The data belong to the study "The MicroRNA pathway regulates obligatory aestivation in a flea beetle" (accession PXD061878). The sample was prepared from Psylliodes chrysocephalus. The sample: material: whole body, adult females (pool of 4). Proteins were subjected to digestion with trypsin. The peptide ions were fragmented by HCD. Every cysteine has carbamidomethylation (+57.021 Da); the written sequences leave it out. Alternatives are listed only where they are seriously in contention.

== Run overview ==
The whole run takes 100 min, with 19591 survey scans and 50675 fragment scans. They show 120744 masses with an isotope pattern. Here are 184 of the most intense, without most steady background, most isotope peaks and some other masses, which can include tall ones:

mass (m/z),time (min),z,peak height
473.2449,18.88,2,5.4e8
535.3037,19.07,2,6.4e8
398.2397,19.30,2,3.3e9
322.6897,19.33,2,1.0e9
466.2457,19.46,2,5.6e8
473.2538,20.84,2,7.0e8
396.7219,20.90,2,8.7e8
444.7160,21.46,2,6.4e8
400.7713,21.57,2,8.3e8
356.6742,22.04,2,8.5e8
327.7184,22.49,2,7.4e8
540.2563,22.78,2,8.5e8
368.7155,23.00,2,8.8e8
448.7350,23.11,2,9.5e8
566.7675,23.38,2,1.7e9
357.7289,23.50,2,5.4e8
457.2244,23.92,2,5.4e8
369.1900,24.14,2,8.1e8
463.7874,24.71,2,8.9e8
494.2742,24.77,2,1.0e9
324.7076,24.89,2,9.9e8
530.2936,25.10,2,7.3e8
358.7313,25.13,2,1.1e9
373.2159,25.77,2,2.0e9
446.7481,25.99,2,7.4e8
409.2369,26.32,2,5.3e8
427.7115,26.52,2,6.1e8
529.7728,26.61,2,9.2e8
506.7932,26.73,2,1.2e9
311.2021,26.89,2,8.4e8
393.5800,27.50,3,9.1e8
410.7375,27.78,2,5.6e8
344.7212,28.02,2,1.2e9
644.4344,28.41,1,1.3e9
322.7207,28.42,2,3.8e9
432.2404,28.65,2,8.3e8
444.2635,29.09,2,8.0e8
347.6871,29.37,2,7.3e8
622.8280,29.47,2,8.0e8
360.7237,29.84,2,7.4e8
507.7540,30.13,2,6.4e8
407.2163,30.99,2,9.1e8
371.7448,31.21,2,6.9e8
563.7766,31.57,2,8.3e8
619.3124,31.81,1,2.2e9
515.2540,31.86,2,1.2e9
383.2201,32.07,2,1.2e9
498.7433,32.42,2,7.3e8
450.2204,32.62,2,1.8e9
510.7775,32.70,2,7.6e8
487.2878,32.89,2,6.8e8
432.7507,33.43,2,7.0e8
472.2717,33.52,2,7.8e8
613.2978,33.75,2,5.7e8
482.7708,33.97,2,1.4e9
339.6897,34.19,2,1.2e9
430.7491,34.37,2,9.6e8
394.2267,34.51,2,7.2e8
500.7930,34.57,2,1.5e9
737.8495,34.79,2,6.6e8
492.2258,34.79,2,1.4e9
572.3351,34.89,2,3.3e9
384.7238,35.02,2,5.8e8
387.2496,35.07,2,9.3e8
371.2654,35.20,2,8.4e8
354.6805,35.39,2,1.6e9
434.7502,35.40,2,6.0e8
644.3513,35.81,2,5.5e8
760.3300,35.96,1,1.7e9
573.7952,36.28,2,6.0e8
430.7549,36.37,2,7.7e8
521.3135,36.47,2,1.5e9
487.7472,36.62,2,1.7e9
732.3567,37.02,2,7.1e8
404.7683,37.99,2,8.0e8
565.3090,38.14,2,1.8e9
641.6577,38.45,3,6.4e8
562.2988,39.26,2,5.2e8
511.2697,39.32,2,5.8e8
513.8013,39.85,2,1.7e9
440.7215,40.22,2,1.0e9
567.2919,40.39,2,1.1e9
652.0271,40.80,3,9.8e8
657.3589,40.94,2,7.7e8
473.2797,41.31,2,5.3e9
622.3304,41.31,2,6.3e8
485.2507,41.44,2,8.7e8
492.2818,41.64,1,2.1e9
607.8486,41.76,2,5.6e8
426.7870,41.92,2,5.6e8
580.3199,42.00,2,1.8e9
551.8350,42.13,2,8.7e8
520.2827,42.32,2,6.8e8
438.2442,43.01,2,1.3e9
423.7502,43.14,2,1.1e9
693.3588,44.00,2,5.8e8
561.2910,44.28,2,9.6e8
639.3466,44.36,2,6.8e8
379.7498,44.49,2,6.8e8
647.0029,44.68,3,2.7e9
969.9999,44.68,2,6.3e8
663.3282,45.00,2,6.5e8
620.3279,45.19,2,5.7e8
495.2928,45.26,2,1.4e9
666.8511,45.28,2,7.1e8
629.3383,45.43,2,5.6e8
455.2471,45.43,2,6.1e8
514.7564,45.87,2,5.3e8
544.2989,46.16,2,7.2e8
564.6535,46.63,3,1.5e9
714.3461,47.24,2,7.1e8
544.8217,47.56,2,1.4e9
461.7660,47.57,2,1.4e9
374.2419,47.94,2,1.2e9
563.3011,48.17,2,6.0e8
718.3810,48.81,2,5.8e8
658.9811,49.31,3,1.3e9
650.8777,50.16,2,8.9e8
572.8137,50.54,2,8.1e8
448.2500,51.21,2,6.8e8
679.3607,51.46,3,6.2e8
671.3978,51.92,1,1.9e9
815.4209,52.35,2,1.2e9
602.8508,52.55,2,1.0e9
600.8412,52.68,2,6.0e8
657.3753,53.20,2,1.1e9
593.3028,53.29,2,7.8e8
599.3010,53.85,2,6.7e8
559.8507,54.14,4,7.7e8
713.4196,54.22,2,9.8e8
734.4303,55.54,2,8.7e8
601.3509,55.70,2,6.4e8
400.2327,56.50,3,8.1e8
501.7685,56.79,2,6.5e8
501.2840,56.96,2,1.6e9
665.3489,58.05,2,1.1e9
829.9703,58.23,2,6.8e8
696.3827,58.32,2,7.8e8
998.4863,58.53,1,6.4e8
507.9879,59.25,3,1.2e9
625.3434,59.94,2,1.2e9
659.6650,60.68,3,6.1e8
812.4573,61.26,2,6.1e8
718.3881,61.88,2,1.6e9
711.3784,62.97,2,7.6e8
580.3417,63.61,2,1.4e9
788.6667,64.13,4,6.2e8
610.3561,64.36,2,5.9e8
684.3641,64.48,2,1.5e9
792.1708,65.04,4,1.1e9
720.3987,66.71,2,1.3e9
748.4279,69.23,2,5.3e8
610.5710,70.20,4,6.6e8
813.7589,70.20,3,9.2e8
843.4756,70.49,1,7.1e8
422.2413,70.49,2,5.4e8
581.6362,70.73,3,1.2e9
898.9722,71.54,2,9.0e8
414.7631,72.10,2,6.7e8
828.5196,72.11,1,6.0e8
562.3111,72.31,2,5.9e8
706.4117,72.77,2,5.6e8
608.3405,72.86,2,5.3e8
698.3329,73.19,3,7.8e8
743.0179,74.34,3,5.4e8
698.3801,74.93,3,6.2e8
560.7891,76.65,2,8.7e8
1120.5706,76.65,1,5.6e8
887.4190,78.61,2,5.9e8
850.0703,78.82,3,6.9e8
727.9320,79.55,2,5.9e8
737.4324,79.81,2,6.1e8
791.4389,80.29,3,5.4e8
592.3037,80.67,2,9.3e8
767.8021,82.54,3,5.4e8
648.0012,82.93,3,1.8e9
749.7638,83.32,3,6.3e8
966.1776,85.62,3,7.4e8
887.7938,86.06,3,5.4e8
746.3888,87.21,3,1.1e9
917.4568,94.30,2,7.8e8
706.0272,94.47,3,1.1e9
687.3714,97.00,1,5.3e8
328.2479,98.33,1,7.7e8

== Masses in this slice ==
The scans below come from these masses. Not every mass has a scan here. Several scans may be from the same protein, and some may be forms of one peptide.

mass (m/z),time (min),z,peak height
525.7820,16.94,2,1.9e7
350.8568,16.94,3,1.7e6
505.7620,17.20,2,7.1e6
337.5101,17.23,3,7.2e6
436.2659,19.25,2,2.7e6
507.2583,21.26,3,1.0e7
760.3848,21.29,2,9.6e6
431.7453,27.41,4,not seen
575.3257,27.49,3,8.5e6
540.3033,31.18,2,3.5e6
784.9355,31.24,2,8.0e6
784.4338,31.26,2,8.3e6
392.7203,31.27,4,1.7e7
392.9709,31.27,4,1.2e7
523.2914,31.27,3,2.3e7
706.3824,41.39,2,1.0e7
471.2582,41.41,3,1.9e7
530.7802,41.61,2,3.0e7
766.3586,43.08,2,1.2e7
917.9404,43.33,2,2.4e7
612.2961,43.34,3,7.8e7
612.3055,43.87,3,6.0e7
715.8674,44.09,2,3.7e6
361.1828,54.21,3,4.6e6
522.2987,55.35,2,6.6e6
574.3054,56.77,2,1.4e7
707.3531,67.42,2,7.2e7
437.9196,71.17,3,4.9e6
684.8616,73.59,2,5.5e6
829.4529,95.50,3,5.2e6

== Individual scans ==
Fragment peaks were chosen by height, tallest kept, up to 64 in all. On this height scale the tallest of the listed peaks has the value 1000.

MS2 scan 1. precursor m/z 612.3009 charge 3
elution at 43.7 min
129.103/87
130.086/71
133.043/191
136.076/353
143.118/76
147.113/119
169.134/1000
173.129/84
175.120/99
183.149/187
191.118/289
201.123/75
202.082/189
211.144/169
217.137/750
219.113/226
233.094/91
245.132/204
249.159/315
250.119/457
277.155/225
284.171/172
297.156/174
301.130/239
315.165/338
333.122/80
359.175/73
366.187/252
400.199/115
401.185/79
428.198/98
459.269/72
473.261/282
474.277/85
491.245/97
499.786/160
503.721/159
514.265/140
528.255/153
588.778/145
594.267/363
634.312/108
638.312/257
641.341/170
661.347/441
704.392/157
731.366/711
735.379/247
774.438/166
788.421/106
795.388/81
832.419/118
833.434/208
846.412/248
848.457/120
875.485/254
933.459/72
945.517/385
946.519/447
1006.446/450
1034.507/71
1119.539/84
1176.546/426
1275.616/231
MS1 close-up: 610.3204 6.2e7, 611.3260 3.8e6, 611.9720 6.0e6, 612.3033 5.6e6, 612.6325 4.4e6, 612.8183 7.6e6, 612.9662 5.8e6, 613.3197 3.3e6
Best candidate: YHVQICTTTPCWLR (prob. 0.90)
Assigned peaks:
| m/z | ion |
|---|---|
| 133.043 | immonium C(cam) |
| 136.076 | immonium Y |
| 175.120 | y1 |
| 301.130 | b2 |
| 366.187 | y5^2+ |
| 400.199 | b3 |
| 401.185 | b6^2+ |
| 474.277 | y3 |
| 528.255 | b4 |
| 634.312 | y4 |
| 641.341 | b5 |
| 731.366 | y5 |
| 832.419 | y6 |
| 933.459 | y7 |
| 1034.507 | y8 |
Probable second peptide in the scan: LMNSIVGICGQFTEHK (3+), giving y1 147.113, b2 245.132, y2 284.171, b3 359.175, y4 514.265, y7 846.412, y8 1006.446, y10 1176.546, y11 1275.616

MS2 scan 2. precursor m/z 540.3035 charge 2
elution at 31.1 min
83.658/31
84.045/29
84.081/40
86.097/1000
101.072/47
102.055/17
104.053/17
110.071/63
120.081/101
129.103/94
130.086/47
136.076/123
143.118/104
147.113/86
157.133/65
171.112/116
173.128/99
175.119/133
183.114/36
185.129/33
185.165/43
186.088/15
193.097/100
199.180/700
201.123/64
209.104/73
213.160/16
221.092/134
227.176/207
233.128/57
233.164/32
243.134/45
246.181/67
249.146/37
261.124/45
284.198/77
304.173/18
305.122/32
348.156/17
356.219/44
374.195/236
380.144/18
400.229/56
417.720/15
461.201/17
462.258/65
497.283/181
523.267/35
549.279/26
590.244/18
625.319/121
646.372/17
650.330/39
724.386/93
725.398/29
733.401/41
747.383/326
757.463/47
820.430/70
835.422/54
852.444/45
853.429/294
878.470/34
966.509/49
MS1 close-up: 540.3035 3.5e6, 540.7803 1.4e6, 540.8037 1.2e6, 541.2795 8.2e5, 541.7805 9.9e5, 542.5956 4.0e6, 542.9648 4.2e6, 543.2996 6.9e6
Best candidate: IIQ[Deamidated]VYSEVK (prob. 0.99)
Assigned peaks:
| m/z | ion |
|---|---|
| 84.045 | immonium E-H2O |
| 84.081 | immonium K-NH3 |
| 86.097 | immonium L/I |
| 102.055 | immonium E |
| 129.103 | y1-H2O |
| 130.086 | y1-NH3 |
| 136.076 | immonium Y |
| 147.113 | y1 |
| 199.180 | a2 |
| 227.176 | b2 |
| 243.134 | int(IQ[Deamidated]) |
| 246.181 | y2 |
| 356.219 | b3 |
| 380.144 | int(YSE) |
| 462.258 | y4 |
| 625.319 | y5 |
| 724.386 | y6 |
| 835.422 | y7-H2O |
| 853.429 | y7 |
| 966.509 | y8 |

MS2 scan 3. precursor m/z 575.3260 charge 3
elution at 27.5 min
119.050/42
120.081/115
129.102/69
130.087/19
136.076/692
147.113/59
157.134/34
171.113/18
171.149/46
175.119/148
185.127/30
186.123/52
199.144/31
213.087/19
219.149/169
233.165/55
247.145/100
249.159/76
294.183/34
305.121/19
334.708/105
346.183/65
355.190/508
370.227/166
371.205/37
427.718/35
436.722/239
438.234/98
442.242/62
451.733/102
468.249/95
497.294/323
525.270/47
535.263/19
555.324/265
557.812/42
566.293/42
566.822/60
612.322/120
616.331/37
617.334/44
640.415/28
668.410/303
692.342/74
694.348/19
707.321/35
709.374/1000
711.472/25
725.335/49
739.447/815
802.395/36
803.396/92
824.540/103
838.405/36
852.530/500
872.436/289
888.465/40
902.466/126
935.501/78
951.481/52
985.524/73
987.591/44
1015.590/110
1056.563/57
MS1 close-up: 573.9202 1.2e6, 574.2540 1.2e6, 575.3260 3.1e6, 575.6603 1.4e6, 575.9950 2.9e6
Best candidate: RVDAILAIYPDGHKR (prob. 0.99)
Assigned peaks:
| m/z | ion |
|---|---|
| 120.081 | b2-NH3^2+ |
| 136.076 | immonium Y |
| 157.134 | int(AI-CO) |
| 175.119 | y1 |
| 185.127 | int(AI) |
| 213.087 | int(PD) |
| 334.708 | b6^2+ |
| 346.183 | y6-H2O^2+ |
| 355.190 | y6^2+ |
| 370.227 | b7^2+ |
| 371.205 | b3 |
| 427.718 | y7-H2O^2+ |
| 436.722 | y7^2+ |
| 442.242 | b4 |
| 497.294 | y4 |
| 535.263 | int(PDGHK) |
| 555.324 | b5 |
| 612.322 | y5 |
| 640.415 | a6 |
| 668.410 | b6 |
| 692.342 | y6-NH3 |
| 709.374 | y6 |
| 739.447 | b7 |
| 824.540 | a8 |
| 852.530 | b8 |
| 872.436 | y7 |
| 985.524 | y8 |
| 1015.590 | b9 |
| 1056.563 | y9 |

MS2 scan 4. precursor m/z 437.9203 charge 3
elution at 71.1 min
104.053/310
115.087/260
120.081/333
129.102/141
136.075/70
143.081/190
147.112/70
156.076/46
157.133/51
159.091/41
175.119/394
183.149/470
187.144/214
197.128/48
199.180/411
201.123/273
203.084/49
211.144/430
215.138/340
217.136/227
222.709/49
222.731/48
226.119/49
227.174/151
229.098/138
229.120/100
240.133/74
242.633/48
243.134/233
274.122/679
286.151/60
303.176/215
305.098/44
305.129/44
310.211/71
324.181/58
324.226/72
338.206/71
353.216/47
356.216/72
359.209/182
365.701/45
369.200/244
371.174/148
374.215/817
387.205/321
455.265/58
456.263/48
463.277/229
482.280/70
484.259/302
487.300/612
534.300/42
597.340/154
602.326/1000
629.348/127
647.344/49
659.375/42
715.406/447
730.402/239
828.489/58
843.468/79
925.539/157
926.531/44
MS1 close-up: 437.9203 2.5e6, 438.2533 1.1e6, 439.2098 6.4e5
Best candidate: AAMIPLLDLAQR (prob. 0.99)
Assigned peaks:
| m/z | ion |
|---|---|
| 104.053 | immonium M |
| 115.087 | a2 |
| 143.081 | b2 |
| 175.119 | y1 |
| 183.149 | int(IP-CO) |
| 199.180 | int(LL-CO) |
| 203.084 | int(AM) |
| 211.144 | int(IP) |
| 227.174 | int(LL) |
| 274.122 | b3 |
| 286.151 | y2-NH3 |
| 303.176 | y2 |
| 324.226 | int(IPL) |
| 359.209 | a4 |
| 369.200 | b4-H2O |
| 374.215 | y3 |
| 387.205 | b4 |
| 455.265 | int(MIPL) |
| 456.263 | a5 |
| 463.277 | y8^2+ |
| 484.259 | b5 |
| 487.300 | y4 |
| 597.340 | b6 |
| 602.326 | y5 |
| 715.406 | y6 |
| 828.489 | y7 |
| 925.539 | y8 |

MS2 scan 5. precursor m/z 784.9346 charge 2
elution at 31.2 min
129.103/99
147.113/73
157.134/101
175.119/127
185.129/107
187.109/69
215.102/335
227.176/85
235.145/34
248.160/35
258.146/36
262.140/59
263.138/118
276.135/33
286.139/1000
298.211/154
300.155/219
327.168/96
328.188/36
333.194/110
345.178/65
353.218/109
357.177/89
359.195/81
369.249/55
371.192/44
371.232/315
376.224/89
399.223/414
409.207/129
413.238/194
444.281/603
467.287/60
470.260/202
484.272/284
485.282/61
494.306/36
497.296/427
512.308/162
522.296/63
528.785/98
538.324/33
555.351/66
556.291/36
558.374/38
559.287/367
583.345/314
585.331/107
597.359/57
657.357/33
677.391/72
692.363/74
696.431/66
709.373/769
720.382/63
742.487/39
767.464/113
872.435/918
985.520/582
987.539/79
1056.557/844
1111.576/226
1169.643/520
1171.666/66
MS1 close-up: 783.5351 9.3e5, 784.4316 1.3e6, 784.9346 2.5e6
Best candidate: VDAILAIYPDGHKR via the M+1 peak (prob. 0.99)
Assigned peaks:
| m/z | ion |
|---|---|
| 157.134 | int(AI-CO) |
| 175.119 | y1 |
| 185.129 | int(AI) |
| 187.109 | a2 |
| 215.102 | b2 |
| 227.176 | int(IL) |
| 258.146 | a3 |
| 286.139 | b3 |
| 298.211 | int(AIL) |
| 300.155 | int(DAI) |
| 369.249 | int(AILA) |
| 399.223 | b4 |
| 413.238 | int(DAIL) |
| 497.296 | y4 |
| 512.308 | b5 |
| 528.785 | y9^2+ |
| 555.351 | a6 |
| 583.345 | b6 |
| 585.331 | y10^2+ |
| 677.391 | y12^2+ |
| 696.431 | b7 |
| 709.373 | y6 |
| 872.435 | y7 |
| 985.520 | y8 |
| 1056.557 | y9 |
| 1169.643 | y10 |

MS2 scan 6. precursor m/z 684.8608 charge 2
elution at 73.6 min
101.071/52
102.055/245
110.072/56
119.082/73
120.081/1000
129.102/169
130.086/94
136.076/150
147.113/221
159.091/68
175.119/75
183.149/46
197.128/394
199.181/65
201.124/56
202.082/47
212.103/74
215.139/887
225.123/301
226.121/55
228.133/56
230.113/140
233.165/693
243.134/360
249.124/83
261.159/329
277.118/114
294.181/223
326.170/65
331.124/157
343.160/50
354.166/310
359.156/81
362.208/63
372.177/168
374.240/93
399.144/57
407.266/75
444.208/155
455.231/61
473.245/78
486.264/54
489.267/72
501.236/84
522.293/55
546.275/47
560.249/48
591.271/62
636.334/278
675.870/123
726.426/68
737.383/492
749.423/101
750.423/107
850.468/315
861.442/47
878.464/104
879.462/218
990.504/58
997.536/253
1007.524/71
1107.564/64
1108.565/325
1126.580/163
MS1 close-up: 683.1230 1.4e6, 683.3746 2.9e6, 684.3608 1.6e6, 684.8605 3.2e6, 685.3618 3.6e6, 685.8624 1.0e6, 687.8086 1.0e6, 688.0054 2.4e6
Best candidate: ELEFLTNDIFK (prob. 0.90)
Assigned peaks:
| m/z | ion |
|---|---|
| 102.055 | a1 |
| 120.081 | immonium F |
| 129.102 | y1-H2O |
| 130.086 | y1-NH3 |
| 147.113 | y1 |
| 215.139 | a2 |
| 225.123 | b2-H2O |
| 233.165 | int(FL-CO) |
| 243.134 | b2 |
| 249.124 | int(EF-CO) |
| 261.159 | int(FL) |
| 277.118 | int(EF) |
| 294.181 | y2 |
| 331.124 | int(TND) |
| 343.160 | int(NDI) |
| 354.166 | b3-H2O |
| 362.208 | int(FLT) |
| 372.177 | b3 |
| 407.266 | y3 |
| 444.208 | int(LTND) |
| 501.236 | b4-H2O |
| 522.293 | y4 |
| 636.334 | y5 |
| 737.383 | y6 |
| 850.468 | y7 |
| 997.536 | y8 |
| 1108.565 | y9-H2O |
| 1126.580 | y9 |

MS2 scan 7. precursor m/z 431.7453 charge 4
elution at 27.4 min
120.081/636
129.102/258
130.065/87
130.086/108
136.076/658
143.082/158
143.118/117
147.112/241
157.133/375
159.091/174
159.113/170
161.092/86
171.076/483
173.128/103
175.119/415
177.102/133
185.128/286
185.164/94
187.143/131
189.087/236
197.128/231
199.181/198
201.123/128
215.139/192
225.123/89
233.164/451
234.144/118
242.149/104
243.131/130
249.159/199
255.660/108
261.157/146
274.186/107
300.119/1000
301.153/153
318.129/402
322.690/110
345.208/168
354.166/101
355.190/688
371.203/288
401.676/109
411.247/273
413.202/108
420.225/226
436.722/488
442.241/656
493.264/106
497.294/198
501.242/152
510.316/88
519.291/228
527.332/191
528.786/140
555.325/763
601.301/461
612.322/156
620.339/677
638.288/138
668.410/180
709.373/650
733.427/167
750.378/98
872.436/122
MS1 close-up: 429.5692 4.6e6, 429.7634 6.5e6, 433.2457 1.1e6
Same neutral mass as scan 3, at another charge and at about the same time. Shared peaks include scan 3's b6, y1, y4, y5, y6, y6^2+, y7 and y7^2+.
Best candidate: RVDAILAIYPDGHKR (prob. 0.99)
Assigned peaks:
| m/z | ion |
|---|---|
| 120.081 | b2-NH3^2+ |
| 136.076 | immonium Y |
| 175.119 | y1 |
| 177.102 | b3-H2O^2+ |
| 355.190 | y6^2+ |
| 371.203 | b3 |
| 436.722 | y7^2+ |
| 442.241 | b4 |
| 493.264 | y8^2+ |
| 497.294 | y4 |
| 527.332 | a5 |
| 528.786 | y9^2+ |
| 555.325 | b5 |
| 612.322 | y5 |
| 668.410 | b6 |
| 709.373 | y6 |
| 872.436 | y7 |
Probable second peptide in the scan: GAITVWSK (2+), giving y1 147.112, y2 234.144, b3 242.149, y3 420.225, y4 519.291, y5 620.339, y6 733.427

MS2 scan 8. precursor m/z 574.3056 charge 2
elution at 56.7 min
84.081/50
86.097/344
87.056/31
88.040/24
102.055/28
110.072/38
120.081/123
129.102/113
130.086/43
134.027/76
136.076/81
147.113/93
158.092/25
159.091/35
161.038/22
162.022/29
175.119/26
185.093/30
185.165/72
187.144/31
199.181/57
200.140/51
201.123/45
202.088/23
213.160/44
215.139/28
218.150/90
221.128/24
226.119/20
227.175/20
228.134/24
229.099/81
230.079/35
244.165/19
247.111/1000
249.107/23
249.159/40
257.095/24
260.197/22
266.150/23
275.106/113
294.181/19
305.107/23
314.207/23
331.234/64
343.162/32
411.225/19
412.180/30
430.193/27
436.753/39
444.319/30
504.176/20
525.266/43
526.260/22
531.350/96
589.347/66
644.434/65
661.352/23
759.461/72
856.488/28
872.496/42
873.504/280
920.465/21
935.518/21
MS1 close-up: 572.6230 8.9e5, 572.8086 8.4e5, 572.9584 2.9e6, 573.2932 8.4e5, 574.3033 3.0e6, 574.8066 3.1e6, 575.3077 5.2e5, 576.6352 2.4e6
Best candidate: no peptide assigned

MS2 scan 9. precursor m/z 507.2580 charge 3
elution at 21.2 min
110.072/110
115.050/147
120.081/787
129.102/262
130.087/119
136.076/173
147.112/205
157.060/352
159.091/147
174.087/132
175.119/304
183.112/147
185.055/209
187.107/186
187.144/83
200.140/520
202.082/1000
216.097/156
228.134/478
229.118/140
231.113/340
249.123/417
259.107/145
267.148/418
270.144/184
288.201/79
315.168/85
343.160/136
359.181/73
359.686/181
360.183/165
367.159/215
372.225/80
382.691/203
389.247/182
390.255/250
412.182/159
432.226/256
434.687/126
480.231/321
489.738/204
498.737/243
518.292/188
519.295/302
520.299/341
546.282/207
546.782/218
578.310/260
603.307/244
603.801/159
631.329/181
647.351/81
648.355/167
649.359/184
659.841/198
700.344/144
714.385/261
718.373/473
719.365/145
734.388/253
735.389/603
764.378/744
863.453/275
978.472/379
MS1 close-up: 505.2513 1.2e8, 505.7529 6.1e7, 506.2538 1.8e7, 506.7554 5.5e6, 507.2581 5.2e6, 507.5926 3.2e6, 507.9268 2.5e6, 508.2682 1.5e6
Best candidate: SNLNIDVGETSKDK (prob. 0.99)
Assigned peaks:
| m/z | ion |
|---|---|
| 129.102 | y1-H2O |
| 130.087 | y1-NH3 |
| 147.112 | y1 |
| 174.087 | a2 |
| 185.055 | b2-NH3 |
| 187.107 | y3-NH3^2+ |
| 202.082 | b2 |
| 315.168 | b3 |
| 343.160 | int(NID) |
| 372.225 | y3-H2O |
| 382.691 | y7^2+ |
| 412.182 | b4-NH3 |
| 432.226 | y8^2+ |
| 489.738 | y9^2+ |
| 546.282 | y10^2+ |
| 546.782 | y10^2+ isotope |
| 578.310 | y5 |
| 603.307 | y11^2+ |
| 659.841 | y12^2+ |
| 764.378 | y7 |
| 863.453 | y8 |
| 978.472 | y9 |

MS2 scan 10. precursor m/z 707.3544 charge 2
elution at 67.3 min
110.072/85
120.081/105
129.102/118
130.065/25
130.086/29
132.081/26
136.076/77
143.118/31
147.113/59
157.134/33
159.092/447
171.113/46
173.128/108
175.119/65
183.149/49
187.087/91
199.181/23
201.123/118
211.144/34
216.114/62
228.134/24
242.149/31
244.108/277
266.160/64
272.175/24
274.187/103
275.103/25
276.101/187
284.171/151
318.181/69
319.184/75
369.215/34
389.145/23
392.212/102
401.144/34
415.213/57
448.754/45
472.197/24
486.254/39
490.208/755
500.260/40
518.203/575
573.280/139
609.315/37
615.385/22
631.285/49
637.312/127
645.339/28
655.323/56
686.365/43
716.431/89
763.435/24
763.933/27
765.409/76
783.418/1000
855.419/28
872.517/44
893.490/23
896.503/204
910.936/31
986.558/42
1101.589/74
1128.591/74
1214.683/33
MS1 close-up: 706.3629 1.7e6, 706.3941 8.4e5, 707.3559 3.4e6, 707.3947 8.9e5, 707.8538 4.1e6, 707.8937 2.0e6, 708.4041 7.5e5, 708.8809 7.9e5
Best candidate: [Gln->pyro-Glu]-QYGWLPISAMHK (prob. 0.99)
Assigned peaks:
| m/z | ion |
|---|---|
| 110.072 | immonium H |
| 129.102 | y1-H2O |
| 130.086 | y1-NH3 |
| 136.076 | immonium Y |
| 147.113 | y1 |
| 159.092 | immonium W |
| 173.128 | int(IS-CO) |
| 183.149 | int(LP-CO) |
| 201.123 | int(IS) |
| 211.144 | int(LP) |
| 216.114 | int(GW-CO) |
| 244.108 | int(GW) |
| 266.160 | y2-H2O |
| 275.103 | b2 |
| 284.171 | y2 |
| 369.215 | int(PISA) |
| 392.212 | y7^2+ |
| 415.213 | y3 |
| 448.754 | y8^2+ |
| 486.254 | y4 |
| 490.208 | a4 |
| 518.203 | b4 |
| 573.280 | y5 |
| 631.285 | b5 |
| 637.312 | int(PISAMH) |
| 686.365 | y6 |
| 765.409 | y7-H2O |
| 783.418 | y7 |
| 896.503 | y8 |

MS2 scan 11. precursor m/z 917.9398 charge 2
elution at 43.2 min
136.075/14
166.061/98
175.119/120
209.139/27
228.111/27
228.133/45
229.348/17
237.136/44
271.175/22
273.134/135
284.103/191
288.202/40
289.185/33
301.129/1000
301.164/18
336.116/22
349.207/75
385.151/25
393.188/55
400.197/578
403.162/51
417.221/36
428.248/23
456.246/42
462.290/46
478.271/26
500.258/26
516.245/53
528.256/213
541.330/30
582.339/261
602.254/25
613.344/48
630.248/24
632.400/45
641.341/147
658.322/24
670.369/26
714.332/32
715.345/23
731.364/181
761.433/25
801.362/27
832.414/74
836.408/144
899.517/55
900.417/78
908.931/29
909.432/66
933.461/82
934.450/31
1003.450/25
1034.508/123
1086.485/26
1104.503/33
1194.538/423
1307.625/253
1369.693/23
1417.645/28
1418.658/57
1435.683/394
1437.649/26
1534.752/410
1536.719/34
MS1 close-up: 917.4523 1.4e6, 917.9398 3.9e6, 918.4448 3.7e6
Same neutral mass as scan 1, in a different charge state. The peaks in common include that scan's b3, b4, b5, y1, y5, y6, y7 and y8.
Best candidate: YHVQICTTTPCWLR (prob. 0.99)
Assigned peaks:
| m/z | ion |
|---|---|
| 136.075 | immonium Y |
| 175.119 | y1 |
| 209.139 | int(HV-CO) |
| 228.133 | int(VQ) |
| 237.136 | int(HV) |
| 271.175 | y2-NH3 |
| 273.134 | a2 |
| 288.202 | y2 |
| 301.129 | b2 |
| 400.197 | b3 |
| 500.258 | a4 |
| 528.256 | b4 |
| 613.344 | a5 |
| 641.341 | b5 |
| 714.332 | y5-NH3 |
| 731.364 | y5 |
| 801.362 | b6 |
| 832.414 | y6 |
| 836.408 | y13^2+ |
| 908.931 | p-H2O^2+ |
| 909.432 | p-NH3^2+ |
| 933.461 | y7 |
| 1034.508 | y8 |
| 1104.503 | b9 |
| 1194.538 | y9 |
| 1307.625 | y10 |
| 1418.658 | y11-NH3 |
| 1435.683 | y11 |
| 1534.752 | y12 |

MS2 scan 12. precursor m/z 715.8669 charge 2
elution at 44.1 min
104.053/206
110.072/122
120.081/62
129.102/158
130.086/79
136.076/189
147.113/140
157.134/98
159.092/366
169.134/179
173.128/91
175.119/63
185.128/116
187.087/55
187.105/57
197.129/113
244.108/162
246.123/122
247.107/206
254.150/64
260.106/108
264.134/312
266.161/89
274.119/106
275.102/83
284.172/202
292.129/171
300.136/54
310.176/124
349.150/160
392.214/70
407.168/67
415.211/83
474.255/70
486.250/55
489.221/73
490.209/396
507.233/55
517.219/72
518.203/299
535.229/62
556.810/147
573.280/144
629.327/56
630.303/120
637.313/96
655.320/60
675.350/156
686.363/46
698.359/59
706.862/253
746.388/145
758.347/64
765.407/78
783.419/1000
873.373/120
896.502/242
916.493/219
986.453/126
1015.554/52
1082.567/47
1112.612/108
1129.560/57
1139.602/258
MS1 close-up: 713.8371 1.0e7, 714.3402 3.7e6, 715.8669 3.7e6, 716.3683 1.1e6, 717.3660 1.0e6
Compared with scan 10, the neutral mass is about 17.02 Da heavier. Shared peaks include scan 10's y2, y3, y4, y5, y6, y7, y7^2+ and y8. Moved by the same mass: that scan's b2 to 292.129, b4 to 535.229.
Best candidate: QYGWLPISAMHK (prob. 0.99)
Assigned peaks:
| m/z | ion |
|---|---|
| 104.053 | immonium M |
| 110.072 | immonium H |
| 129.102 | y1-H2O |
| 130.086 | y1-NH3 |
| 136.076 | immonium Y |
| 147.113 | y1 |
| 159.092 | immonium W |
| 244.108 | int(GW) |
| 264.134 | a2 |
| 266.161 | y2-H2O |
| 274.119 | b2-H2O |
| 275.102 | b2-NH3 |
| 284.172 | y2 |
| 292.129 | b2 |
| 349.150 | b3 |
| 392.214 | y7^2+ |
| 407.168 | int(YGW) |
| 415.211 | y3 |
| 486.250 | y4 |
| 507.233 | a4 |
| 517.219 | b4-H2O |
| 518.203 | b4-NH3 |
| 535.229 | b4 |
| 573.280 | y5 |
| 630.303 | b5-H2O |
| 637.313 | int(PISAMH) |
| 686.363 | y6 |
| 706.862 | p-H2O^2+ |
| 765.407 | y7-H2O |
| 783.419 | y7 |
| 896.502 | y8 |
| 1129.560 | b10-H2O |
| 1139.602 | y10 |
Probable second peptide in the scan: VSMPVGIAPTAMQK (2+), giving y6 675.350, y7 746.388, y9 916.493, y10 1015.554, y11 1112.612

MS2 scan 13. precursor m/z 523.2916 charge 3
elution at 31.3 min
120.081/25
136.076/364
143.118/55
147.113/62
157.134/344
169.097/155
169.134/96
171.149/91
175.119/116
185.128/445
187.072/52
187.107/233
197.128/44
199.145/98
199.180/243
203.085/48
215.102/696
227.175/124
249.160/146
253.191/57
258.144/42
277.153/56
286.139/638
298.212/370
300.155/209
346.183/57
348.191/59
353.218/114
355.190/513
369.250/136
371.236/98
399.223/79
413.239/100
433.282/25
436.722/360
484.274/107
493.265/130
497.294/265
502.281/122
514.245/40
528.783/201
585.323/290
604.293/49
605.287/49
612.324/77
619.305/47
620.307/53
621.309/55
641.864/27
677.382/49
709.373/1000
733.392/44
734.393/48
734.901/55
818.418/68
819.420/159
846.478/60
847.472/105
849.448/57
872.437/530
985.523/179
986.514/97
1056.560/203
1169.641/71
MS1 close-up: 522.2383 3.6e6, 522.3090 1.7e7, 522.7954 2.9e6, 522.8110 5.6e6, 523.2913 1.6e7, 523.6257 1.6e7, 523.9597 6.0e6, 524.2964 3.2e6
Against scan 7, the neutral mass is about 156.10 Da lighter. The peaks in common include that scan's y4, y5, y6, y6^2+, y7, y7^2+, y8^2+ and y9^2+. Moved by the same mass: that scan's b3 to 215.102 (b2 here), b4 to 286.139 (b3 here), b5 to 399.223 (b4 here).
Best candidate: VDAILAIYPDGHKR (prob. 0.99)
Assigned peaks:
| m/z | ion |
|---|---|
| 136.076 | immonium Y |
| 157.134 | int(AI-CO) |
| 175.119 | y1 |
| 185.128 | int(AI) |
| 187.072 | int(DA) |
| 187.107 | a2 |
| 199.180 | int(IL-CO) |
| 215.102 | b2 |
| 227.175 | int(IL) |
| 249.160 | int(IY-CO) |
| 258.144 | a3 |
| 277.153 | int(IY) |
| 286.139 | b3 |
| 298.212 | int(AIL) |
| 300.155 | int(DAI) |
| 346.183 | y6-H2O^2+ |
| 348.191 | int(AIY) |
| 355.190 | y6^2+ |
| 369.250 | int(AILA) |
| 399.223 | b4 |
| 413.239 | int(DAIL) |
| 436.722 | y7^2+ |
| 493.265 | y8^2+ |
| 497.294 | y4 |
| 528.783 | y9^2+ |
| 585.323 | y10^2+ |
| 612.324 | y5 |
| 641.864 | y11^2+ |
| 677.382 | y12^2+ |
| 709.373 | y6 |
| 734.901 | y13^2+ |
| 872.437 | y7 |
| 985.523 | y8 |
| 1056.560 | y9 |
| 1169.641 | y10 |

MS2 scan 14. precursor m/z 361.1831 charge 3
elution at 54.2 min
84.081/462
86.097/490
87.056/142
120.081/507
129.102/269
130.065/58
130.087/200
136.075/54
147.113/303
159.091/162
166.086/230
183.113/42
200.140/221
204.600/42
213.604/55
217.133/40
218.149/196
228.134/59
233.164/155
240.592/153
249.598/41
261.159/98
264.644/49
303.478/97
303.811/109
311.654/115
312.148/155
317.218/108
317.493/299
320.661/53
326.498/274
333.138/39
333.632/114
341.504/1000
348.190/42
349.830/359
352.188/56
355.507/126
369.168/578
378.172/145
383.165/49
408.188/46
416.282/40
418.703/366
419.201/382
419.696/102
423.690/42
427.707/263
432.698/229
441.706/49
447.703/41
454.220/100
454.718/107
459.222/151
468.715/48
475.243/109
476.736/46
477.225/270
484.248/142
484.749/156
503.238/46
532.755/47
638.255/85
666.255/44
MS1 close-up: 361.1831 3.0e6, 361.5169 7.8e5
Best candidate: NLVDWVVAK + a calcium ion in place of two protons (+37.947 Da) (site open) (prob. 0.90)
Assigned peaks:
| m/z | ion |
|---|---|
| 84.081 | immonium K-NH3 |
| 86.097 | immonium L/I |
| 87.056 | a1 |
| 129.102 | y1-H2O |
| 130.087 | y1-NH3 |
| 147.113 | y1 |
| 159.091 | immonium W |
| 200.140 | a2 |
| 218.149 | y2 |
| 228.134 | b2 |
| 317.218 | y3 |
| 355.507 | p-NH3^3+ |
| 369.168 | y6-H2O^2+ |
| 378.172 | y6^2+ |
| 416.282 | y4 |
| 418.703 | y7-H2O^2+ |
| 427.707 | y7^2+ |
| 475.243 | y8-H2O^2+ |
| 484.248 | y8^2+ |
| 484.749 | y8^2+ isotope |
| 638.255 | a5 |
| 666.255 | b5 |

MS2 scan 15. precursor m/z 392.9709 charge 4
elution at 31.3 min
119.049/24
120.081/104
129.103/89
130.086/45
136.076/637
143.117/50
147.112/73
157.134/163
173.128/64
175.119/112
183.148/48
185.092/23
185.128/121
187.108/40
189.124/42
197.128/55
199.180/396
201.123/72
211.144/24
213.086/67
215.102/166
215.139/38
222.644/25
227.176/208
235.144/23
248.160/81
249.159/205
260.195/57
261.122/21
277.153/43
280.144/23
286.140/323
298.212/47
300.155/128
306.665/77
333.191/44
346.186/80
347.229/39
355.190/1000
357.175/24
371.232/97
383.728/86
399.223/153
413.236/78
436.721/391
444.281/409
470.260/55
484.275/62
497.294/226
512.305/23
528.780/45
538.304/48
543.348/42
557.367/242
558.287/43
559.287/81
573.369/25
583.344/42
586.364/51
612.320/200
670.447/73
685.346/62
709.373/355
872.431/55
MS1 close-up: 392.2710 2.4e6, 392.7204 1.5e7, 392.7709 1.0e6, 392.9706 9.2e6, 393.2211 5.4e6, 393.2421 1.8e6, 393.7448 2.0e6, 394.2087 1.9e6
Best candidate: VDAILAIYPDGHKR via the M+1 peak (prob. 0.99)
Assigned peaks:
| m/z | ion |
|---|---|
| 136.076 | immonium Y |
| 157.134 | int(AI-CO) |
| 175.119 | y1 |
| 185.092 | int(PD-CO) |
| 185.128 | int(AI) |
| 187.108 | a2 |
| 199.180 | int(IL-CO) |
| 213.086 | int(PD) |
| 215.102 | b2 |
| 227.176 | int(IL) |
| 249.159 | int(IY-CO) |
| 261.122 | int(YP) |
| 277.153 | int(IY) |
| 286.140 | b3 |
| 298.212 | int(AIL) |
| 300.155 | int(DAI) |
| 306.665 | y5^2+ |
| 346.186 | y6-H2O^2+ |
| 355.190 | y6^2+ |
| 399.223 | b4 |
| 413.236 | int(DAIL) |
| 436.721 | y7^2+ |
| 497.294 | y4 |
| 512.305 | b5 |
| 528.780 | y9^2+ |
| 583.344 | b6 |
| 612.320 | y5 |
| 709.373 | y6 |
| 872.431 | y7 |

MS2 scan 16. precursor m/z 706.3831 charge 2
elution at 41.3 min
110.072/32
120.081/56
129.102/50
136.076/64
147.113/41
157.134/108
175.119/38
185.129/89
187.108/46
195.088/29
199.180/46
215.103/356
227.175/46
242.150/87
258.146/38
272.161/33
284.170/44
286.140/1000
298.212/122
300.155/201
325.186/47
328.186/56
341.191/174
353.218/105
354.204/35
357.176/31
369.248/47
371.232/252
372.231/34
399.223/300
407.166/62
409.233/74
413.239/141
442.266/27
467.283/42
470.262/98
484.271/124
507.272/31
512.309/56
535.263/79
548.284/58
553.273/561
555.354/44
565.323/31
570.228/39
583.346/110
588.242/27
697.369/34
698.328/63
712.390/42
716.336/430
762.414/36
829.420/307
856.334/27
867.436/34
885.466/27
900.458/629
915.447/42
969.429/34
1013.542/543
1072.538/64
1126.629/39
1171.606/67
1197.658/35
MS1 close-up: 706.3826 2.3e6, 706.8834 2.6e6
Against scan 13, the neutral mass is about 156.10 Da lighter. Shared peaks include scan 13's b2, b3 and b4. Moved by the same mass: scan 13's y4 to 341.191 (y3 here), y6 to 553.273 (y5 here), y7 to 716.336 (y6 here), y8 to 829.420 (y7 here), y9 to 900.458 (y8 here).
Best candidate: VDAILAIYPDGHK (prob. 0.99)
Assigned peaks:
| m/z | ion |
|---|---|
| 110.072 | immonium H |
| 129.102 | y1-H2O |
| 136.076 | immonium Y |
| 147.113 | y1 |
| 157.134 | int(AI-CO) |
| 185.129 | int(AI) |
| 187.108 | a2 |
| 195.088 | int(GH) |
| 199.180 | int(IL-CO) |
| 215.103 | b2 |
| 227.175 | int(IL) |
| 258.146 | a3 |
| 284.170 | y2 |
| 286.140 | b3 |
| 298.212 | int(AIL) |
| 300.155 | int(DAI) |
| 341.191 | y3 |
| 369.248 | int(AILA) |
| 371.232 | a4 |
| 399.223 | b4 |
| 407.166 | int(PDGH) |
| 413.239 | int(DAIL) |
| 507.272 | y9^2+ |
| 512.309 | b5 |
| 535.263 | y5-H2O |
| 553.273 | y5 |
| 583.346 | b6 |
| 698.328 | y6-H2O |
| 716.336 | y6 |
| 829.420 | y7 |
| 900.458 | y8 |
| 1013.542 | y9 |
| 1126.629 | y10 |
| 1197.658 | y11 |

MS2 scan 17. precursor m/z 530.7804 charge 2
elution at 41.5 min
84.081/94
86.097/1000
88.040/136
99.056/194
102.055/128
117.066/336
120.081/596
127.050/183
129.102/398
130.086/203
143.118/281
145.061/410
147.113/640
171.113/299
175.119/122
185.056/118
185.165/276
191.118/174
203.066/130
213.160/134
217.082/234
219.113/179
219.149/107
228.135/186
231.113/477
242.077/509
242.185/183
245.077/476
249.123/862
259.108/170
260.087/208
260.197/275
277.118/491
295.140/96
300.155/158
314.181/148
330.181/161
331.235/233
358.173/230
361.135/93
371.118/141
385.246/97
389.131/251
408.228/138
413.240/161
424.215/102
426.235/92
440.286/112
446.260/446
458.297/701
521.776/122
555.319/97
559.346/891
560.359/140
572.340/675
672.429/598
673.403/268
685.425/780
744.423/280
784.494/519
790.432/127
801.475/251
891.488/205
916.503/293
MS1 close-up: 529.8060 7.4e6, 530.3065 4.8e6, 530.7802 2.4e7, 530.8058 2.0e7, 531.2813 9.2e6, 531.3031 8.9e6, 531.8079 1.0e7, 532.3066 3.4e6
Best candidate: GSDEILDAIK (prob. 0.99)
Assigned peaks:
| m/z | ion |
|---|---|
| 84.081 | immonium K-NH3 |
| 86.097 | immonium L/I |
| 88.040 | immonium D |
| 102.055 | immonium E |
| 117.066 | a2 |
| 127.050 | b2-H2O |
| 129.102 | y1-H2O |
| 130.086 | y1-NH3 |
| 145.061 | b2 |
| 147.113 | y1 |
| 242.077 | b3-H2O |
| 242.185 | y2-H2O |
| 260.087 | b3 |
| 260.197 | y2 |
| 300.155 | int(LDA) |
| 331.235 | y3 |
| 361.135 | a4 |
| 371.118 | b4-H2O |
| 389.131 | b4 |
| 413.240 | int(ILDA) |
| 446.260 | y4 |
| 521.776 | p-H2O^2+ |
| 559.346 | y5 |
| 672.429 | y6 |
| 801.475 | y7 |
| 916.503 | y8 |
Probable second peptide in the scan: EFVINPTIK (2+), giving b2 277.118, y4 458.297, y5 572.340, y6 685.425, y7 784.494

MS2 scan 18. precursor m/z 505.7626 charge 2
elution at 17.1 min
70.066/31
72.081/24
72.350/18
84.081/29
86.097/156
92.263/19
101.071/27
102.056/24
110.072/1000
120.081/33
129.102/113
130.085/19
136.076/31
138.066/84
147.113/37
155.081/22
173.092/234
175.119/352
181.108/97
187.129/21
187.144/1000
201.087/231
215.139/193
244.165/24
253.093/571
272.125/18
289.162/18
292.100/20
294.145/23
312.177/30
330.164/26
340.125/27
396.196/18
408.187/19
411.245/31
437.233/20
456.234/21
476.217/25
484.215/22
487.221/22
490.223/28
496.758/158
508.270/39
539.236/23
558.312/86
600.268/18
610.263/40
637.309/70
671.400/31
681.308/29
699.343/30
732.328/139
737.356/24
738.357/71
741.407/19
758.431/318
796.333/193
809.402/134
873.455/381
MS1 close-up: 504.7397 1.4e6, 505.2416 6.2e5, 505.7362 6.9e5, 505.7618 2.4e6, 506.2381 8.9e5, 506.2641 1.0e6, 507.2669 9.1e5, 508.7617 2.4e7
Best candidate: HDSLFVHR (prob. 0.99)
Assigned peaks:
| m/z | ion |
|---|---|
| 72.081 | immonium V |
| 86.097 | immonium L/I |
| 110.072 | immonium H |
| 120.081 | immonium F |
| 175.119 | y1 |
| 253.093 | b2 |
| 312.177 | y2 |
| 340.125 | b3 |
| 411.245 | y3 |
| 437.233 | y7^2+ |
| 496.758 | p-H2O^2+ |
| 558.312 | y4 |
| 671.400 | y5 |
| 699.343 | b6 |
| 741.407 | y6-NH3 |
| 758.431 | y6 |
| 873.455 | y7 |

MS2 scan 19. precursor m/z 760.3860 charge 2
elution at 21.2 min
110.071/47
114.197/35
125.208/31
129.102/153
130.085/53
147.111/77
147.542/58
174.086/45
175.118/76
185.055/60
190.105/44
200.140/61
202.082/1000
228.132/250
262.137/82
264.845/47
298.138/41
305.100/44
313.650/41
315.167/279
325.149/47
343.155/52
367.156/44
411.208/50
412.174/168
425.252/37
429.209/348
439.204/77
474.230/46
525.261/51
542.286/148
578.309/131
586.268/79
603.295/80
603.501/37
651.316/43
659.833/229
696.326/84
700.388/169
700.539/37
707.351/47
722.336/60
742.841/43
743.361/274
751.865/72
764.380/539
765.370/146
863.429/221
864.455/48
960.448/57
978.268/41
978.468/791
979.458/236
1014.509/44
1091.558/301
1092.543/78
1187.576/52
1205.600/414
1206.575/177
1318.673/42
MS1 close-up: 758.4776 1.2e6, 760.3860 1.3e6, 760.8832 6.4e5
Same neutral mass as scan 9, at another charge and at about the same time. The peaks in common include scan 9's b2, b3, y1, y5, y7, y9, y11^2+ and y12^2+.
Best candidate: SNLNIDVGETSKDK (prob. 0.99)
Assigned peaks:
| m/z | ion |
|---|---|
| 129.102 | y1-H2O |
| 130.085 | y1-NH3 |
| 147.111 | y1 |
| 174.086 | a2 |
| 185.055 | b2-NH3 |
| 200.140 | int(NL-CO) |
| 202.082 | b2 |
| 228.132 | int(NL) |
| 262.137 | y2 |
| 298.138 | b3-NH3 |
| 315.167 | b3 |
| 412.174 | b4-NH3 |
| 429.209 | b4 |
| 525.261 | b5-NH3 |
| 542.286 | b5 |
| 578.309 | y5 |
| 603.295 | y11^2+ |
| 651.316 | y12-NH3^2+ |
| 659.833 | y12^2+ |
| 707.351 | y6 |
| 751.865 | p-NH3^2+ |
| 764.380 | y7 |
| 863.429 | y8 |
| 960.448 | y9-H2O |
| 978.468 | y9 |
| 1091.558 | y10 |
| 1187.576 | y11-H2O |
| 1205.600 | y11 |
| 1318.673 | y12 |

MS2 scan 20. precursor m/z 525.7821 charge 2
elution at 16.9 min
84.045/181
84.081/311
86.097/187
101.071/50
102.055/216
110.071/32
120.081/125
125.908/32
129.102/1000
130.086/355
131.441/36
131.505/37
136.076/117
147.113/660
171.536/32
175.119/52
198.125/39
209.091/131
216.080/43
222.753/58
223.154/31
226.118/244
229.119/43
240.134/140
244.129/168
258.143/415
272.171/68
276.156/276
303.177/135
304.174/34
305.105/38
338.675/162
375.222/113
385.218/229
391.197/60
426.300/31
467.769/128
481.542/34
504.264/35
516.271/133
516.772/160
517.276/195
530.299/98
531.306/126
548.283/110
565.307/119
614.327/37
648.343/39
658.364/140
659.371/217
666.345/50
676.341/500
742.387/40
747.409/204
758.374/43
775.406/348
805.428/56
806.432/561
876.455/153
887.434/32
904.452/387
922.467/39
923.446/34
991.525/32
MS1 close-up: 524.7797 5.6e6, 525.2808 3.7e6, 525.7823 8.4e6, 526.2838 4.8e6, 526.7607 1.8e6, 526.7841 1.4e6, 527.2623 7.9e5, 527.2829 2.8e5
Best candidate: RLDYQVEK (prob. 0.99)
Assigned peaks:
| m/z | ion |
|---|---|
| 84.045 | immonium E-H2O |
| 84.081 | immonium K-NH3 |
| 86.097 | immonium L/I |
| 101.071 | immonium Q |
| 102.055 | immonium E |
| 129.102 | y1-H2O |
| 130.086 | y1-NH3 |
| 136.076 | immonium Y |
| 147.113 | y1 |
| 229.119 | int(LD) |
| 258.143 | y2-H2O |
| 276.156 | y2 |
| 338.675 | b5^2+ |
| 375.222 | y3 |
| 385.218 | b3 |
| 516.772 | p-H2O^2+ |
| 517.276 | p-H2O^2+ isotope |
| 548.283 | b4 |
| 648.343 | a5 |
| 666.345 | y5 |
| 676.341 | b5 |
| 747.409 | a6 |
| 775.406 | b6 |
| 876.455 | y7-H2O |
| 887.434 | b7-NH3 |
| 904.452 | b7 |
Probable second peptide in the scan: DKFQNIGAR (2+), giving y1 175.119, b2 244.129, y3 303.177, b3 391.197, y6 658.364, y7 805.428

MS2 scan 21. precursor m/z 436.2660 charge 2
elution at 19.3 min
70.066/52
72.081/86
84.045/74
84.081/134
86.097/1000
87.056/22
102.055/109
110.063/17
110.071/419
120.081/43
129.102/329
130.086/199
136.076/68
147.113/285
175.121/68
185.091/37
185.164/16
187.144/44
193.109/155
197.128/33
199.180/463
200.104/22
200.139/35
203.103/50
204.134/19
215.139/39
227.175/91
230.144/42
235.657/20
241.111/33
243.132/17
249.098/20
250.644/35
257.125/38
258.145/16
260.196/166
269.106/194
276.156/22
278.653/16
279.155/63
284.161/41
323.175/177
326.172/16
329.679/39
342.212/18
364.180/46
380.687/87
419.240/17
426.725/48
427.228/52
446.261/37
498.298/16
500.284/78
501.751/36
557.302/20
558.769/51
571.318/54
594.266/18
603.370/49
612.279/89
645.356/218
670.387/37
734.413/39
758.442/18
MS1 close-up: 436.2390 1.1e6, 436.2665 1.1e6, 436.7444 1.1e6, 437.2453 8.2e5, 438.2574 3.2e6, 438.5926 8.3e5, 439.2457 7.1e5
Best candidate: IIAQGIEK (prob. 0.98)
Assigned peaks:
| m/z | ion |
|---|---|
| 84.045 | immonium E-H2O |
| 84.081 | immonium K-NH3 |
| 86.097 | immonium L/I |
| 102.055 | immonium E |
| 129.102 | y1-H2O |
| 130.086 | y1-NH3 |
| 147.113 | y1 |
| 199.180 | a2 |
| 200.104 | int(AQ) |
| 215.139 | int(IE-CO) |
| 227.175 | b2 |
| 243.132 | int(IE) |
| 257.125 | int(AQG) |
| 258.145 | y2-H2O |
| 276.156 | y2 |
| 446.261 | y4 |
| 645.356 | y6 |
| 758.442 | y7 |

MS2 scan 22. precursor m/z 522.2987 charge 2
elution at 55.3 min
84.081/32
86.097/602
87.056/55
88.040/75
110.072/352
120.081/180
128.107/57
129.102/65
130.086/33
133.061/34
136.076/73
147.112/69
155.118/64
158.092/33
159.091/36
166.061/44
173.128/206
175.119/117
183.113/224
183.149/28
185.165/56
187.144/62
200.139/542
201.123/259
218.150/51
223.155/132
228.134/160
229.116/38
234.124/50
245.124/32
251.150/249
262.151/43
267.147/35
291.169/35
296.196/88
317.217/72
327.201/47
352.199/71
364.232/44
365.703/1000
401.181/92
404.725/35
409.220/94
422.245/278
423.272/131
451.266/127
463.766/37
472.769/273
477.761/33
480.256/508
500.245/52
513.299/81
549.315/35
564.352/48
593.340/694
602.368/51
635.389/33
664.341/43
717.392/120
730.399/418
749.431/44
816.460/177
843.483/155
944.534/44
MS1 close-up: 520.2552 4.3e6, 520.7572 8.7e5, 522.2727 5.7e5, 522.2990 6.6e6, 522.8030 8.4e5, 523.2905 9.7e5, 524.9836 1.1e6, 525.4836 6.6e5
Compared with scan 14, this peptide measures about 37.94 Da lighter. Shared peaks include scan 14's b2, y1, y2 and y3.
Best candidate: NLVDWVVAK (prob. 0.99)
Assigned peaks:
| m/z | ion |
|---|---|
| 84.081 | immonium K-NH3 |
| 86.097 | immonium L/I |
| 87.056 | a1 |
| 88.040 | immonium D |
| 129.102 | y1-H2O |
| 130.086 | y1-NH3 |
| 147.112 | y1 |
| 159.091 | immonium W |
| 200.139 | a2 |
| 201.123 | y2-NH3 |
| 218.150 | y2 |
| 228.134 | b2 |
| 317.217 | y3 |
| 327.201 | b3 |
| 401.181 | int(VDW) |
| 602.368 | y5 |
| 717.392 | y6 |
| 816.460 | y7 |

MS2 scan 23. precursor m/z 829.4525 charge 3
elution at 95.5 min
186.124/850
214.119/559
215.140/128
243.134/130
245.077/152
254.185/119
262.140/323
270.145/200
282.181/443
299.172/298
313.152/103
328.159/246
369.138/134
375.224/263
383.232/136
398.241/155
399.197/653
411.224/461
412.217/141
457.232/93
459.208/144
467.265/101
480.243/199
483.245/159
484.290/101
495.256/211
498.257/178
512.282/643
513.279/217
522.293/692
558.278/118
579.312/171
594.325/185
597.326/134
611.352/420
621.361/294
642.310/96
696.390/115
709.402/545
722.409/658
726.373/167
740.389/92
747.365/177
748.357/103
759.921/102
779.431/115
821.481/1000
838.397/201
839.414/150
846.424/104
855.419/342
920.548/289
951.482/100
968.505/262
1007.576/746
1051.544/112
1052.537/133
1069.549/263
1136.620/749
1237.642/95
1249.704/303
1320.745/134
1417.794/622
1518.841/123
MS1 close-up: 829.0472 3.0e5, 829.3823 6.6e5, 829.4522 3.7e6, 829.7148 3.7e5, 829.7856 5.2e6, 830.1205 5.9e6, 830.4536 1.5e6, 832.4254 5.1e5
Best candidate: NVNALVDEITPAIESVVTVFLDK (prob. 0.99)
Assigned peaks:
| m/z | ion |
|---|---|
| 186.124 | a2 |
| 214.119 | b2 |
| 215.140 | int(IT) |
| 243.134 | int(EI) |
| 245.077 | int(DE) |
| 262.140 | y2 |
| 270.145 | int(TPA) |
| 282.181 | int(PAI) |
| 299.172 | int(NAL) |
| 328.159 | b3 |
| 375.224 | y3 |
| 383.232 | int(ITPA) |
| 398.241 | int(VNAL) |
| 399.197 | b4 |
| 411.224 | int(PAIE) |
| 457.232 | int(LVDE) |
| 459.208 | int(DEIT) |
| 484.290 | a5 |
| 495.256 | b5-NH3 |
| 498.257 | int(PAIES) |
| 512.282 | b5 |
| 522.293 | y4 |
| 594.325 | b6-NH3 |
| 597.326 | int(PAIESV) |
| 611.352 | b6 |
| 621.361 | y5 |
| 709.402 | y13^2+ |
| 722.409 | y6 |
| 726.373 | b7 |
| 759.921 | y14^2+ |
| 821.481 | y7 |
| 838.397 | b8-NH3 |
| 855.419 | b8 |
| 920.548 | y8 |
| 951.482 | b9-NH3 |
| 968.505 | b9 |
| 1007.576 | y9 |
| 1051.544 | b10-H2O |
| 1069.549 | b10 |
| 1136.620 | y10 |
| 1237.642 | b12 |
| 1249.704 | y11 |
| 1320.745 | y12 |
| 1417.794 | y13 |
| 1518.841 | y14 |

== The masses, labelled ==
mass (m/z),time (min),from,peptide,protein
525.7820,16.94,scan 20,RLDYQVEK,ATP synthase subunit b (A0A9P0CQM4)
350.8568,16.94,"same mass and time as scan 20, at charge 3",RLDYQVEK,ATP synthase subunit b (A0A9P0CQM4)
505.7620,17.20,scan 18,HDSLFVHR,"NADH dehydrogenase [ubiquinone] flavoprotein 2, mitochondrial (A0A9P0CSK2)"
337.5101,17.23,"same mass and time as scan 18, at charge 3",HDSLFVHR,"NADH dehydrogenase [ubiquinone] flavoprotein 2, mitochondrial (A0A9P0CSK2)"
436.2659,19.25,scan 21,IIAQGIEK,Protein takeout-like (A0A9P0G4A9)
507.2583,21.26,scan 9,SNLNIDVGETSKDK,"NADH dehydrogenase [ubiquinone] flavoprotein 2, mitochondrial (A0A9P0CSK2)"
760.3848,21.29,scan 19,SNLNIDVGETSKDK,"NADH dehydrogenase [ubiquinone] flavoprotein 2, mitochondrial (A0A9P0CSK2)"
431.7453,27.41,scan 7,RVDAILAIYPDGHKR,"NADH dehydrogenase [ubiquinone] flavoprotein 2, mitochondrial (A0A9P0CSK2)"
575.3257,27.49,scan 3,RVDAILAIYPDGHKR,"NADH dehydrogenase [ubiquinone] flavoprotein 2, mitochondrial (A0A9P0CSK2)"
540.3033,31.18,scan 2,IIQ[Deamidated]VYSEVK,ATP synthase subunit b (A0A9P0CQM4)
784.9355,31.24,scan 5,VDAILAIYPDGHKR via the M+1 peak,"NADH dehydrogenase [ubiquinone] flavoprotein 2, mitochondrial (A0A9P0CSK2)"
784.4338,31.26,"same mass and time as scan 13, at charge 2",VDAILAIYPDGHKR,"NADH dehydrogenase [ubiquinone] flavoprotein 2, mitochondrial (A0A9P0CSK2)"
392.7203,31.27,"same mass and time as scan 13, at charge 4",VDAILAIYPDGHKR,"NADH dehydrogenase [ubiquinone] flavoprotein 2, mitochondrial (A0A9P0CSK2)"
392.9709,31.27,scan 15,VDAILAIYPDGHKR via the M+1 peak,"NADH dehydrogenase [ubiquinone] flavoprotein 2, mitochondrial (A0A9P0CSK2)"
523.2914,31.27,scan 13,VDAILAIYPDGHKR,"NADH dehydrogenase [ubiquinone] flavoprotein 2, mitochondrial (A0A9P0CSK2)"
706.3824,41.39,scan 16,VDAILAIYPDGHK,"NADH dehydrogenase [ubiquinone] flavoprotein 2, mitochondrial (A0A9P0CSK2)"
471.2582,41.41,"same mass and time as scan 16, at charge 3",VDAILAIYPDGHK,"NADH dehydrogenase [ubiquinone] flavoprotein 2, mitochondrial (A0A9P0CSK2)"
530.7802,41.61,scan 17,GSDEILDAIK,"NADH dehydrogenase [ubiquinone] flavoprotein 2, mitochondrial (A0A9P0CSK2)"
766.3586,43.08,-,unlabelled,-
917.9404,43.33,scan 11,YHVQICTTTPCWLR,"NADH dehydrogenase [ubiquinone] flavoprotein 2, mitochondrial (A0A9P0CSK2)"
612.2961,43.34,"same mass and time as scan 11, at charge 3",YHVQICTTTPCWLR,"NADH dehydrogenase [ubiquinone] flavoprotein 2, mitochondrial (A0A9P0CSK2)"
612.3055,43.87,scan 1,YHVQICTTTPCWLR,"NADH dehydrogenase [ubiquinone] flavoprotein 2, mitochondrial (A0A9P0CSK2)"
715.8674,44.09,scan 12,QYGWLPISAMHK,"NADH dehydrogenase [ubiquinone] flavoprotein 2, mitochondrial (A0A9P0CSK2)"
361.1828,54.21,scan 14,"NLVDWVVAK and a calcium ion in place of two protons (+37.947 Da), position not fixed by the fragments",ATP synthase subunit b (A0A9P0CQM4)
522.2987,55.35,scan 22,NLVDWVVAK,ATP synthase subunit b (A0A9P0CQM4)
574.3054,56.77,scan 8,unlabelled,-
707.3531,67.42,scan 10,[Gln->pyro-Glu]-QYGWLPISAMHK,"NADH dehydrogenase [ubiquinone] flavoprotein 2, mitochondrial (A0A9P0CSK2)"
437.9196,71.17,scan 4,AAMIPLLDLAQR,"NADH dehydrogenase [ubiquinone] flavoprotein 2, mitochondrial (A0A9P0CSK2)"
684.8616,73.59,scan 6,ELEFLTNDIFK,Protein takeout-like (A0A9P0G4A9)
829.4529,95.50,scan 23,NVNALVDEITPAIESVVTVFLDK,Protein takeout-like (A0A9P0G4A9)

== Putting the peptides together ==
- Scans 1, 3, 4, 5, 7, 9, 10, 11, 12, 13, 15, 16, 17, 18 and 19: 9 peptides of NADH dehydrogenase [ubiquinone] flavoprotein 2, mitochondrial (PSYICH_LOCUS7637, A0A9P0CSK2). These scans cover residues 29-36, 56-94 and 124-161 of its 243 residues.
- Scans 2, 14, 20 and 22: 3 peptides of ATP synthase subunit b (PSYICH_LOCUS5346, A0A9P0CQM4). These scans cover residues 188-196, 198-205 and 216-224 of its 251 residues.
- Scans 6, 21 and 23: 3 peptides of Protein takeout-like (PSYICH_LOCUS2426, A0A9P0G4A9). These scans cover residues 201-211 and 213-243 of its 252 residues.